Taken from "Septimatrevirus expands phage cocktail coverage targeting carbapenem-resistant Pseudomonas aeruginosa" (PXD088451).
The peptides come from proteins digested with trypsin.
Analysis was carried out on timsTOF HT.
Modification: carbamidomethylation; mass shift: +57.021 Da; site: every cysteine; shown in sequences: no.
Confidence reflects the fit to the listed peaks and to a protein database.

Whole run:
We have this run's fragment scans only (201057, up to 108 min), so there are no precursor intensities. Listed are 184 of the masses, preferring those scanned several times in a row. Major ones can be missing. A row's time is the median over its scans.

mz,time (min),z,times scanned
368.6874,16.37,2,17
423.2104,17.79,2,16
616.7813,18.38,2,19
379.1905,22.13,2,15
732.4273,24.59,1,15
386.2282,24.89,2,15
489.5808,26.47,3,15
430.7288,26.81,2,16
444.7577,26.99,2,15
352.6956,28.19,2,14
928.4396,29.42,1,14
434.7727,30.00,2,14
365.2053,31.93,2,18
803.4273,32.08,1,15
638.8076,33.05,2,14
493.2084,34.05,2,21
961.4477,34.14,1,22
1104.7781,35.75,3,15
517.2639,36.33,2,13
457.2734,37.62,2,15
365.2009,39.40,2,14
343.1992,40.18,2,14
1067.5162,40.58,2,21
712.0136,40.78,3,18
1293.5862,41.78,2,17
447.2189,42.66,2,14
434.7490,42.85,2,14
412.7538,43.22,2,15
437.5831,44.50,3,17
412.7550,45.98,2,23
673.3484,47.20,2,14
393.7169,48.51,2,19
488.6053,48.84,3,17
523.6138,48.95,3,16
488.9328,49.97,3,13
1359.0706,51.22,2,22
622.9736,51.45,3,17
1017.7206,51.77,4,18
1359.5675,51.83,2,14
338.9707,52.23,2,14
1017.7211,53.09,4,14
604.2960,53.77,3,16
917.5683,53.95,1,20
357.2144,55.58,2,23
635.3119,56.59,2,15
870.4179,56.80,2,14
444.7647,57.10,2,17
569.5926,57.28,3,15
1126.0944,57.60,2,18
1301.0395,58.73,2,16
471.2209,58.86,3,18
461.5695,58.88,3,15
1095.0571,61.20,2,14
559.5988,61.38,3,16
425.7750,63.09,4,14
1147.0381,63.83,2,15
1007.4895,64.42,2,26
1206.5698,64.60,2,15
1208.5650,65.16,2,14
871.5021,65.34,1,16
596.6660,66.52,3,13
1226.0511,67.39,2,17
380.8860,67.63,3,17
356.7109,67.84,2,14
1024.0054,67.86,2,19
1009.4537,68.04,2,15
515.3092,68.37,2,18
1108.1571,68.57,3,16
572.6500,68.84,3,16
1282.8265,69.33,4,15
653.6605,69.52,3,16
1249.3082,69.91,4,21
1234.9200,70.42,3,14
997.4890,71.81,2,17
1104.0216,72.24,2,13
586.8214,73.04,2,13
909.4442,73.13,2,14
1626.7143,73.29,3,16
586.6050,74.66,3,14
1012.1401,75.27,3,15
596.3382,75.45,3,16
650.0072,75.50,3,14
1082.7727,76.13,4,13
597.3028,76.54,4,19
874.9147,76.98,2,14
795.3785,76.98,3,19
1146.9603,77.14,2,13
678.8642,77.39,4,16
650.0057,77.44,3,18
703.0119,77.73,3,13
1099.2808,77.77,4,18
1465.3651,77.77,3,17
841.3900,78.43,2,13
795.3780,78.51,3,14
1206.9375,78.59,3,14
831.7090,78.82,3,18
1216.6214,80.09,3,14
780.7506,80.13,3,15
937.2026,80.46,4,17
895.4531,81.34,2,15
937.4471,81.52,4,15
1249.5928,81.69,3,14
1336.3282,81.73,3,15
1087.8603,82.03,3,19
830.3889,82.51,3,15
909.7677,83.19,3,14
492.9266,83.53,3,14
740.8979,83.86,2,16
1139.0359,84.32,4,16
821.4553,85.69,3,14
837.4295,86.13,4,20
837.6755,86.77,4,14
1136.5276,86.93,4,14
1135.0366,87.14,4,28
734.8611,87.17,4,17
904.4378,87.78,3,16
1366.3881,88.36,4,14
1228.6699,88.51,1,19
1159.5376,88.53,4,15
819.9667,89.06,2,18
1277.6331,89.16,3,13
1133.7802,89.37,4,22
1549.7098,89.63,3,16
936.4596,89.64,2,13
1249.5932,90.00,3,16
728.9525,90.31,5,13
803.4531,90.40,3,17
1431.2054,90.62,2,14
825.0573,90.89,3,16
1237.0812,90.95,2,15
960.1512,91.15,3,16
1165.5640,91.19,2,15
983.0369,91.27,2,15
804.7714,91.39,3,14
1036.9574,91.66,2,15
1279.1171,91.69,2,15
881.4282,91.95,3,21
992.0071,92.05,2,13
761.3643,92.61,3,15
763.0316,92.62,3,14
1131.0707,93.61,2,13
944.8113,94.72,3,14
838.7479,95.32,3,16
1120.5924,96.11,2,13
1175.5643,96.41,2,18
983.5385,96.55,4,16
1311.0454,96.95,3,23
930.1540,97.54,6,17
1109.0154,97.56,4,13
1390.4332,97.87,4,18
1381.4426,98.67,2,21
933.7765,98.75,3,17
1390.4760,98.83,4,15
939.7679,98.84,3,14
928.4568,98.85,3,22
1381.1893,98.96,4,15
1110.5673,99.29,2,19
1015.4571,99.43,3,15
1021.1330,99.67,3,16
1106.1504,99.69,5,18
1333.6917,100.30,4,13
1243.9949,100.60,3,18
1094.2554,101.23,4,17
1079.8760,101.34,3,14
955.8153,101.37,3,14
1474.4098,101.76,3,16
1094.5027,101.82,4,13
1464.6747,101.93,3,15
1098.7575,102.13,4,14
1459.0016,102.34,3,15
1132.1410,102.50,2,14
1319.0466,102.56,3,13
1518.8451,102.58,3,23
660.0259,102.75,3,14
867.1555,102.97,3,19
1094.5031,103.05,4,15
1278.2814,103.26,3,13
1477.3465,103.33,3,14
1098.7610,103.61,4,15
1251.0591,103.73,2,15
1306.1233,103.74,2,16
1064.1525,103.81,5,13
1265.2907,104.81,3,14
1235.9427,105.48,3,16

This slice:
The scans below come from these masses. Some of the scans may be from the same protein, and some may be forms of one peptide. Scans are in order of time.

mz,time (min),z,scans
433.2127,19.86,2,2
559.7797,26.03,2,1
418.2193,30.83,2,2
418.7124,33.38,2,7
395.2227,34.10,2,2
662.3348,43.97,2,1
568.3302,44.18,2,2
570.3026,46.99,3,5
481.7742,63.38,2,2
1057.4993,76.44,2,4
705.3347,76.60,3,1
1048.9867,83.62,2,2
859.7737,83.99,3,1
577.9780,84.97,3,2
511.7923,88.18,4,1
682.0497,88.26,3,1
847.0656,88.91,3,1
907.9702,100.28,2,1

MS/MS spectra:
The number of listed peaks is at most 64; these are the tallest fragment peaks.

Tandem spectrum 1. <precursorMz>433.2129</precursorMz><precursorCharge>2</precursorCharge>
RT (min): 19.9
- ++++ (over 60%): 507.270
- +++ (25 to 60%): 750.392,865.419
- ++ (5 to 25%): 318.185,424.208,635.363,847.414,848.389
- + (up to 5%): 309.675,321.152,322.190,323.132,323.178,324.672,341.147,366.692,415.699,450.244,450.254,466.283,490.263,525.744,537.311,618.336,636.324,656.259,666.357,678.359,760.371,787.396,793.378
Shortlist:
  DDKGQFR [almost certain]
Marked peaks: y2 (322.190), y3 (450.244), y4 (507.270), y5 (635.363), y5++ (318.185), y6 (750.392), y5-NH3 (618.336), y5-NH3++ (309.675), y6-H2O++ (366.692), b3-H2O (341.147), prec-H2O++ (424.208), prec (865.419)

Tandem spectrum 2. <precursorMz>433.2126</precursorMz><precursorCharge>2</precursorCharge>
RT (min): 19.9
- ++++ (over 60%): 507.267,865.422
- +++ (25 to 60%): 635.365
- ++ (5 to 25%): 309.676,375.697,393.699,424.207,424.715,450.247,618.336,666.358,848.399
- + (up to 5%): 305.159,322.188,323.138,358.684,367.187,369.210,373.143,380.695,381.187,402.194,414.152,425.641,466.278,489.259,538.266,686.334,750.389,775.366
The same precursor as scan 1 and at about the same time. Shared peaks include scan 1's y2, y3, y4, y5 and y6.
Shortlist:
  DDKGQFR [almost certain]
Marked peaks: y2 (322.188), y3 (450.247), y4 (507.267), y5 (635.365), y6 (750.389), y6++ (375.697), y2-NH3 (305.159), y4-H2O (489.259), y5-NH3 (618.336), y5-NH3++ (309.676), y6-NH3++ (367.187), prec-H2O++ (424.207), prec (865.422)

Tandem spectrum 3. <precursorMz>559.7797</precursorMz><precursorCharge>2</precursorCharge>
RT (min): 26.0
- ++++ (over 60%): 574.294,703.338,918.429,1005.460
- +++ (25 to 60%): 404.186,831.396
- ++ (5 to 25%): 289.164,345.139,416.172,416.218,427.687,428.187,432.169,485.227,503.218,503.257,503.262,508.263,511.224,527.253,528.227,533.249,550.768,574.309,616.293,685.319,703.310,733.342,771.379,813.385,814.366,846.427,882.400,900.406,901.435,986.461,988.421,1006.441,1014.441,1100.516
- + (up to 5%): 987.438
Shortlist:
  LSSQEAVDNR [almost certain]
Marked peaks: y2 (289.164), y3 (404.186), y4 (503.257), y5 (574.294), y6 (703.338), y7 (831.396), y8 (918.429), y9 (1005.460), b4 (416.218), b6 (616.293), y7-H2O (813.385), y7-NH3 (814.366), b5-NH3 (528.227), prec-H2O++ (550.768), internal SQE (345.139), internal SSQE (432.169)

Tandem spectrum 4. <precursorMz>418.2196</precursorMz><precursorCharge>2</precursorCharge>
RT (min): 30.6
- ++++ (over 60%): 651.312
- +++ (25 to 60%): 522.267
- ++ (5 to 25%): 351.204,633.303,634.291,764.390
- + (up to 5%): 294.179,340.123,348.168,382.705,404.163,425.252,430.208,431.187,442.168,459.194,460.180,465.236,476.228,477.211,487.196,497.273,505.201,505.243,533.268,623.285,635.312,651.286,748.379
Shortlist:
  AIEGNGFK [almost certain]
Marked peaks: y2 (294.179), y3 (351.204), y4 (465.236), y5 (522.267), y6 (651.312), y7 (764.390), y7++ (382.705), y5-NH3 (505.243), y6-H2O (633.303), y6-NH3 (634.291)

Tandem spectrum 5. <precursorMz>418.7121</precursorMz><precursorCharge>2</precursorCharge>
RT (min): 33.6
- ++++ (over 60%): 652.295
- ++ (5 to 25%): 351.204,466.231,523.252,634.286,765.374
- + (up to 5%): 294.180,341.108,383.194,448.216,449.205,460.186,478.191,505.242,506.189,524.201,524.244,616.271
Relative to scan 4, this peptide measures about 0.99 Da heavier. Shared peaks include scan 4's y2 and y3. Shifted by that mass, divided by the ion's charge: that scan's y4 to 466.231, y5 to 523.252, y6 to 652.295, y7 to 765.374, y7++ to 383.194.
Shortlist:
  AIEGN(deam)GFK [almost certain]
Marked peaks: y2 (294.180), y3 (351.204), y4 (466.231), y5 (523.252), y6 (652.295), y7 (765.374), y7++ (383.194), y4-NH3 (449.205), y6-H2O (634.286)

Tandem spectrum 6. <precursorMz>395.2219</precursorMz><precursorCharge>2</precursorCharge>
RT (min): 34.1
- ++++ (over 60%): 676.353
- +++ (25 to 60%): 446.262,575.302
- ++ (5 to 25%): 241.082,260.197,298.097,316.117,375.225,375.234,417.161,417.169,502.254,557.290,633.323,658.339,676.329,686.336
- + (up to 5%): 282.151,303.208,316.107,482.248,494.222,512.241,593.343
Shortlist:
  LTEADLK [almost certain]
Marked peaks: y2 (260.197), y3 (375.225), y4 (446.262), y5 (575.302), y6 (676.353), y5-H2O (557.290), y6-H2O (658.339), b5-H2O (512.241), internal EAD (316.117), internal TEAD (417.161)

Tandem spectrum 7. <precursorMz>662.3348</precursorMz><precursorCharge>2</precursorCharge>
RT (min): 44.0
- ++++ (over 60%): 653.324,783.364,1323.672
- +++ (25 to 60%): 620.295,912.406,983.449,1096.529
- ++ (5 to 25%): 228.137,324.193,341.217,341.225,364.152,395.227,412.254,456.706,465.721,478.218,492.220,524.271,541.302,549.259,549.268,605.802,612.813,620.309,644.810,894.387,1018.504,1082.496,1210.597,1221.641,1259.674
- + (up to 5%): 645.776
Shortlist:
  QVLAEYAASESR [almost certain]
Marked peaks: y4 (478.218), y5 (549.259), y6 (620.295), y7 (783.364), y8 (912.406), y8++ (456.706), y9 (983.449), y9++ (492.220), y10 (1096.529), b2 (228.137), b3 (341.217), b4 (412.254), b5 (541.302), y8-H2O (894.387), b3-NH3 (324.193), b4-NH3 (395.227), b5-NH3 (524.271), prec-H2O++ (653.324), internal AEY (364.152)

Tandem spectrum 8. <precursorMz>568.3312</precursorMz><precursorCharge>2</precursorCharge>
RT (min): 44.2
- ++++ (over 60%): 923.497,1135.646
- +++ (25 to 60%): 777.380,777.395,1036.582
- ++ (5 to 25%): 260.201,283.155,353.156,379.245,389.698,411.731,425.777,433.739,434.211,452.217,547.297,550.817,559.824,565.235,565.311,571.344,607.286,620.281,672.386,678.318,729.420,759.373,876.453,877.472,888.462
Shortlist:
  VLGHGTPDVLK [almost certain]
Marked peaks: y2 (260.201), y5 (571.344), y6 (672.386), y7 (729.420), y8++ (433.739), y9 (923.497), y10 (1036.582), b6 (565.311), b6++ (283.155), b8 (777.395), b9 (876.453), b6-H2O (547.297), b8-H2O (759.373), prec-NH3++ (559.824), prec (1135.646), internal GHGT (353.156)

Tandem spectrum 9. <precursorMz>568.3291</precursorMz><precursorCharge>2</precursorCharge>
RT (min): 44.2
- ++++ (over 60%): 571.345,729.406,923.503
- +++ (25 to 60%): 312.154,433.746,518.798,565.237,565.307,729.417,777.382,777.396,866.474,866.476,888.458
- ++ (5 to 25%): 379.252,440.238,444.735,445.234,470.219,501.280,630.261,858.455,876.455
The same precursor as scan 8 and at about the same time. Recurring here: that scan's b6, b8, b9, y5, y7, y8++ and y9.
Shortlist:
  VLGHGTPDVLK [almost certain]
Marked peaks: y5 (571.345), y7 (729.417), y8 (866.474), y8++ (433.746), y9 (923.503), y10++ (518.798), b6 (565.307), b8 (777.396), b9 (876.455), b9-H2O (858.455), internal PDV (312.154)

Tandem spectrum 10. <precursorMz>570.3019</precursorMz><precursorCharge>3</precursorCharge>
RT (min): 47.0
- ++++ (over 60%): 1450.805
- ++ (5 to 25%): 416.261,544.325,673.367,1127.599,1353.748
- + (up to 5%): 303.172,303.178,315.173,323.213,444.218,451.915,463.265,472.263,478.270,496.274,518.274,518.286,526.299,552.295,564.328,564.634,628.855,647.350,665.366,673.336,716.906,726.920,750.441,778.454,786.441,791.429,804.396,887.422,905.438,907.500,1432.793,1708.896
Shortlist:
  EEPPKPGSTLEQLQR [almost certain]
Marked peaks: y2 (303.178), y3 (416.261), y4 (544.325), y5 (673.367), y6 (786.441), y11++ (628.855), y12 (1353.748), y13 (1450.805), y13-H2O (1432.793), y13-H2O++ (716.906), b8-H2O (804.396), b9-H2O (905.438), prec-NH3+++ (564.634), prec (1708.896)

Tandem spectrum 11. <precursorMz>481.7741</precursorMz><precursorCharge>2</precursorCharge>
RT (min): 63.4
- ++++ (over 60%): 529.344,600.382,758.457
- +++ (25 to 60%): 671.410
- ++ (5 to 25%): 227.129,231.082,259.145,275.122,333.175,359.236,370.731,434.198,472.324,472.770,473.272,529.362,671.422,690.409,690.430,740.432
Shortlist:
  GFSAAGLLAR [almost certain]
Marked peaks: y3 (359.236), y4 (472.324), y5 (529.344), y6 (600.382), y7 (671.422), y8 (758.457), b5 (434.198), y8-H2O (740.432), y8-H2O++ (370.731), prec-H2O++ (472.770), prec-H2O++ iso1 (473.272)

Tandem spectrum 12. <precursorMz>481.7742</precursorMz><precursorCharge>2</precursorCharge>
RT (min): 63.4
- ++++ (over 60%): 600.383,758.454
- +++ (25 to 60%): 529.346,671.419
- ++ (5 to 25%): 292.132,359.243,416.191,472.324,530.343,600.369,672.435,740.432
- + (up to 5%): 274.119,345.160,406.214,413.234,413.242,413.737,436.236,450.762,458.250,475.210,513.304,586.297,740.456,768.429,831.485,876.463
The same precursor as scan 11 and at about the same time. The peaks in common include that scan's y3, y4, y5, y6, y7 and y8.
Shortlist:
  GFSAAGLLAR [almost certain]
Marked peaks: y3 (359.243), y4 (472.324), y5 (529.346), y6 (600.383), y7 (671.419), y8 (758.454), b3 (292.132), y8-H2O (740.432), b3-H2O (274.119), b4-H2O (345.160), b5-H2O (416.191), b7-H2O (586.297)

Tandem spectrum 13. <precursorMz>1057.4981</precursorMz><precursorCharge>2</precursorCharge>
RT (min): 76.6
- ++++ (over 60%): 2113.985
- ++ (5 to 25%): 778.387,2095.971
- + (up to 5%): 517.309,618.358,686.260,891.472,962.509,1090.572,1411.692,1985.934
Shortlist:
  QSDDSGISSFQALCTSLAAR [highly likely]
Marked peaks: y5 (517.309), y6 (618.358), y7 (778.387), y8 (891.472), y9 (962.509), y10 (1090.572), y13 (1411.692), y19 (1985.934), b7-NH3 (686.260), prec (2113.985)

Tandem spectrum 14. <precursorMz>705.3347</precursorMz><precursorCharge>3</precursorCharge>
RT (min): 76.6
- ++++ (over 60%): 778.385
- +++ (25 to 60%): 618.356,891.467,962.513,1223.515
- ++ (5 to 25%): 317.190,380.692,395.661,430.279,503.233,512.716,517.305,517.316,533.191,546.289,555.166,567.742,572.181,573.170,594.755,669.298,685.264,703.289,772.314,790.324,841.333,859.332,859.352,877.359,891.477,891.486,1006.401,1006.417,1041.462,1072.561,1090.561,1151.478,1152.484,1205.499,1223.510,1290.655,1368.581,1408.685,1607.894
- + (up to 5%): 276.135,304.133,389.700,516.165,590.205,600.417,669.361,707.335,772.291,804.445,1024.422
The same neutral mass as scan 13, at another charge and at about the same time. Recurring here: scan 13's y5, y6, y7, y8, y9 and y10.
Shortlist:
  QSDDSGISSFQALCTSLAAR [almost certain]
Marked peaks: y3 (317.190), y4 (430.279), y5 (517.305), y6 (618.356), y7 (778.385), y7++ (389.700), y8 (891.467), y9 (962.513), y10 (1090.561), b5 (533.191), b6 (590.205), b7 (703.289), b8 (790.324), b9 (877.359), b10 (1024.422), b11 (1152.484), b12 (1223.515), y7-H2O++ (380.692), y10-H2O (1072.561), b5-NH3 (516.165), b6-NH3 (573.170), b8-H2O (772.314), b9-H2O (859.352), b10-H2O (1006.417), b12-H2O (1205.499), internal FQ (276.135)

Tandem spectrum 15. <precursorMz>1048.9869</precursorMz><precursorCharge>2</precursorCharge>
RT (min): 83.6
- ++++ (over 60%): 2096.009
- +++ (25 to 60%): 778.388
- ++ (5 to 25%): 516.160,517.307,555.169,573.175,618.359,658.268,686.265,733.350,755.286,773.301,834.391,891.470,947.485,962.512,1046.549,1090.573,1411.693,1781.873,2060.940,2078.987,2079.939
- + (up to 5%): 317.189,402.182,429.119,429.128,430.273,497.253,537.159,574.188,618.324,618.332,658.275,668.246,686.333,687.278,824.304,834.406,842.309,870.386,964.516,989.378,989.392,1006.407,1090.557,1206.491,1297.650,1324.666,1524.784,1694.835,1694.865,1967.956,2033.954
Relative to scan 13, this peptide measures about 17.02 Da lighter. Shared peaks include that scan's y5, y6, y7, y8, y9, y10 and y13.
Shortlist:
  (pyro)-QSDDSGISSFQALCTSLAAR [almost certain]
Marked peaks: y3 (317.189), y4 (430.273), y5 (517.307), y6 (618.359), y7 (778.388), y8 (891.470), y9 (962.512), y10 (1090.573), y12 (1324.666), y13 (1411.693), y14 (1524.784), b4 (429.128), b5 (516.160), b6 (573.175), b7 (686.265), b8 (773.301), b12 (1206.491), b6-H2O (555.169), b7-H2O (668.246), b8-H2O (755.286), b9-H2O (842.309), b10-H2O (989.378), a7 (658.268)

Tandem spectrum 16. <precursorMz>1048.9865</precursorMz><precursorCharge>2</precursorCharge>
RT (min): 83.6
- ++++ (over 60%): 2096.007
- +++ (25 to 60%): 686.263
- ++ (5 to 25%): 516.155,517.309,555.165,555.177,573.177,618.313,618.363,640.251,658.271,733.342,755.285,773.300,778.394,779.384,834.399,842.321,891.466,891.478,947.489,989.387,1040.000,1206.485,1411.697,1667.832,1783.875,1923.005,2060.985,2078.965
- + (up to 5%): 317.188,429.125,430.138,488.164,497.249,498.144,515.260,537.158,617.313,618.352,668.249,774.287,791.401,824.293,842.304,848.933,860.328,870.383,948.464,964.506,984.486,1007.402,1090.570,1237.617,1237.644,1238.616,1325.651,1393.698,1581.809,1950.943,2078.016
The same precursor as scan 15 and at about the same time. The peaks in common include scan 15's b12, y3, y5, y6, y7, y8, y10 and y13.
Shortlist:
  (pyro)-QSDDSGISSFQALCTSLAAR [almost certain]
Marked peaks: y3 (317.188), y5 (517.309), y6 (618.352), y7 (778.394), y8 (891.466), y10 (1090.570), y11 (1237.644), y13 (1411.697), y15 (1581.809), y15++ (791.401), y17 (1783.875), b4 (429.125), b5 (516.155), b6 (573.177), b7 (686.263), b8 (773.300), b9 (860.328), b10 (1007.402), b12 (1206.485), y13-H2O (1393.698), b5-H2O (498.144), b6-H2O (555.165), b7-H2O (668.249), b8-H2O (755.285), b9-H2O (842.321), b10-H2O (989.387), a5 (488.164), a7 (658.271)

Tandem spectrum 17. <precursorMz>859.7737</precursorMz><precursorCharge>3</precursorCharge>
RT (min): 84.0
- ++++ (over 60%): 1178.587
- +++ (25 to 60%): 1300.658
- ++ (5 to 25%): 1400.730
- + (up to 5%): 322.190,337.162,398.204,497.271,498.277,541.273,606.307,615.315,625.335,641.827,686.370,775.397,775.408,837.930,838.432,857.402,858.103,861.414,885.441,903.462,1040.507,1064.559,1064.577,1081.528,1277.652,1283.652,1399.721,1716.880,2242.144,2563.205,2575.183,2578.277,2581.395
Shortlist:
  YATPASALQPTQAVPPVIGDYDFR [highly likely]
Marked peaks: y2 (322.190), y9 (1081.528), y9++ (541.273), y10 (1178.587), y11 (1277.652), y15++ (837.930), y21 (2242.144), b8 (775.397), b9 (903.462), b13 (1300.658), b14 (1399.721), y20-NH3++ (1064.559), b9-H2O (885.441), b13-NH3 (1283.652), internal PTQA (398.204), internal PTQAV (497.271), y15++ iso1 (838.432)

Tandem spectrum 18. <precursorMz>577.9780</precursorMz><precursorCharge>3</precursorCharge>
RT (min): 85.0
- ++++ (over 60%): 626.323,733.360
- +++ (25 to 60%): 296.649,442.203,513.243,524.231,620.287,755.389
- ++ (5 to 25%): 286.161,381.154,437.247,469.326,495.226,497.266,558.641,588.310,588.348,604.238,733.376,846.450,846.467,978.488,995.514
Shortlist:
  QDHAAPLIFIIAGTGAH [almost certain]
Marked peaks: y5 (442.203), y6 (513.243), y7 (626.323), b3 (381.154), b6 (620.287), b7 (733.360), b8 (846.450), b9++ (497.266), y6-H2O (495.226)

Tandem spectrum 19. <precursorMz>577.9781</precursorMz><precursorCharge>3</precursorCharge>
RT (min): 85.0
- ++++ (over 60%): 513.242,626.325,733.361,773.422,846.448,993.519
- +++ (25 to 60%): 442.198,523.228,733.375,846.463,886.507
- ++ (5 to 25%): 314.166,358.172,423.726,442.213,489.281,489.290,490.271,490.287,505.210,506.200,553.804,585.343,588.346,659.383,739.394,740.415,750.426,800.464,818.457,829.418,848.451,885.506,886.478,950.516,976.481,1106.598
Same precursor as scan 18 and at about the same time. The peaks in common include that scan's b7, b8, y6 and y7.
Shortlist:
  QDHAAPLIFIIAGTGAH [highly likely]
Marked peaks: y6 (513.242), y7 (626.325), y9 (886.478), b5 (523.228), b7 (733.361), b8 (846.448), b8++ (423.726), b9 (993.519), b10 (1106.598), b10++ (553.804), b5-H2O (505.210), b5-NH3 (506.200), b8-NH3 (829.418), b9-NH3 (976.481), a8 (818.457)

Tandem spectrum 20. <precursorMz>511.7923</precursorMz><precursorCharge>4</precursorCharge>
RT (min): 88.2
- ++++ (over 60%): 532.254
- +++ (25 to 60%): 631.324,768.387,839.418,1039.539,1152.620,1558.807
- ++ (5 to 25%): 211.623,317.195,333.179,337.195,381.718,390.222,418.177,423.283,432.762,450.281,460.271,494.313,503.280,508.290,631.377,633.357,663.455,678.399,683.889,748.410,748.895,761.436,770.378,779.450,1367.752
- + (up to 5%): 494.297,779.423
Shortlist:
  KAHIVETLLSIAHVPMER [almost certain]
Marked peaks: y4 (532.254), y5 (631.324), y6 (768.387), y7 (839.418), y9 (1039.539), y10 (1152.620), y11++ (633.357), y12++ (683.889), y13++ (748.410), b3 (337.195), b4 (450.281), b6 (678.399), b7 (779.450), b7++ (390.222), y3-NH3 (418.177), b7-H2O (761.436), b7-NH3++ (381.718), b9-H2O++ (494.297)

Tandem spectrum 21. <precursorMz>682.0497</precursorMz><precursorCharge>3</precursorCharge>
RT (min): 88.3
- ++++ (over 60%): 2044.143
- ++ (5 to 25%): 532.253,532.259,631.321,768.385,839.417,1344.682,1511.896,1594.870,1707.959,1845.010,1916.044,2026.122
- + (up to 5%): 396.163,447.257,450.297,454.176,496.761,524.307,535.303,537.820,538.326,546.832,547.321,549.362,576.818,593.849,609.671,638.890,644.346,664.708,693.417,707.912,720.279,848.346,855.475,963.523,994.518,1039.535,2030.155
The same neutral mass as scan 20, in a different charge state and at about the same time. Shared peaks include scan 20's y4, y5, y6, y7 and y9.
Shortlist:
  KAHIVETLLSIAHVPMER [almost certain]
Marked peaks: y4 (532.253), y5 (631.321), y6 (768.385), y7 (839.417), y9 (1039.535), y10++ (576.818), y14 (1594.870), y15 (1707.959), y16 (1845.010), y17 (1916.044), b5 (549.362), b10++ (546.832), b12++ (638.890), b10-H2O++ (537.820), prec (2044.143), b10-H2O++ iso1 (538.326)

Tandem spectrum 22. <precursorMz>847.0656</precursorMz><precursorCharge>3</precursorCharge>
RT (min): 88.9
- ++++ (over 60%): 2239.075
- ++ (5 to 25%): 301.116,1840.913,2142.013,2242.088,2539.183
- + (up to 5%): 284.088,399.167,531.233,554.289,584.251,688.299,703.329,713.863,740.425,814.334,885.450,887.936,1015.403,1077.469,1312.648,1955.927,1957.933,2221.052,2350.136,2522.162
Shortlist:
  DGQPWDANMVLDDGGDLTEILHK [highly likely]
Marked peaks: y6 (740.425), y12 (1312.648), y16++ (885.450), y17 (1840.913), y18 (1955.927), y19 (2142.013), y20 (2239.075), b3 (301.116), b5 (584.251), b9 (1015.403), y20-H2O (2221.052), y21-NH3 (2350.136), b3-NH3 (284.088), prec (2539.183), internal PWD (399.167)

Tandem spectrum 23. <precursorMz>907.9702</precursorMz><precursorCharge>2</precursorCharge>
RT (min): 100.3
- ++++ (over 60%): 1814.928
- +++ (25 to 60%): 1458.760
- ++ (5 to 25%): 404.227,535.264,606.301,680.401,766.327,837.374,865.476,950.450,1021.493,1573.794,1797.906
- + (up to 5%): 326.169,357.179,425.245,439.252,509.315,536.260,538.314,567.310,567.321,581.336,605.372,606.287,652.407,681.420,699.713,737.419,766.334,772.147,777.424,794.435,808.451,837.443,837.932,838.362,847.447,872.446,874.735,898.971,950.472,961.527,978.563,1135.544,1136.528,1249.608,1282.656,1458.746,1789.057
Shortlist:
  AAVDPLLNALACAMGTAR [almost certain]
Marked peaks: y4 (404.227), y5 (535.264), y6 (606.301), y7 (766.334), y8 (837.374), y9 (950.450), y10 (1021.493), y11 (1135.544), y14 (1458.760), y15 (1573.794), y17++ (872.446), b4 (357.179), b6 (567.310), b7 (680.401), b8 (794.435), b9 (865.476), b10 (978.563), b8-NH3 (777.424), b10-NH3 (961.527), a7 (652.407), prec-H2O++ (898.971), prec (1814.928), internal DPL (326.169), internal DPLL (439.252)

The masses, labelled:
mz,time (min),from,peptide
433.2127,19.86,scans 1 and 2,DDKGQFR
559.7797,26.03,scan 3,LSSQEAVDNR
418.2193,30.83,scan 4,AIEGNGFK
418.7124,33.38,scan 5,AIEGN(deam)GFK
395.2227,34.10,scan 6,LTEADLK
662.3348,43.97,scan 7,QVLAEYAASESR
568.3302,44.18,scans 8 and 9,VLGHGTPDVLK
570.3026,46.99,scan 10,EEPPKPGSTLEQLQR
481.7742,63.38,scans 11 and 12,GFSAAGLLAR
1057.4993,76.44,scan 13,QSDDSGISSFQALCTSLAAR
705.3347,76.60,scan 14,QSDDSGISSFQALCTSLAAR
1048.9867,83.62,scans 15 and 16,(pyro)-QSDDSGISSFQALCTSLAAR
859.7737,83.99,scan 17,YATPASALQPTQAVPPVIGDYDFR
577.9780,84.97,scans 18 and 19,QDHAAPLIFIIAGTGAH
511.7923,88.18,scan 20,KAHIVETLLSIAHVPMER
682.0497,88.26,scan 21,KAHIVETLLSIAHVPMER
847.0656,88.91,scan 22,DGQPWDANMVLDDGGDLTEILHK
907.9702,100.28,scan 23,AAVDPLLNALACAMGTAR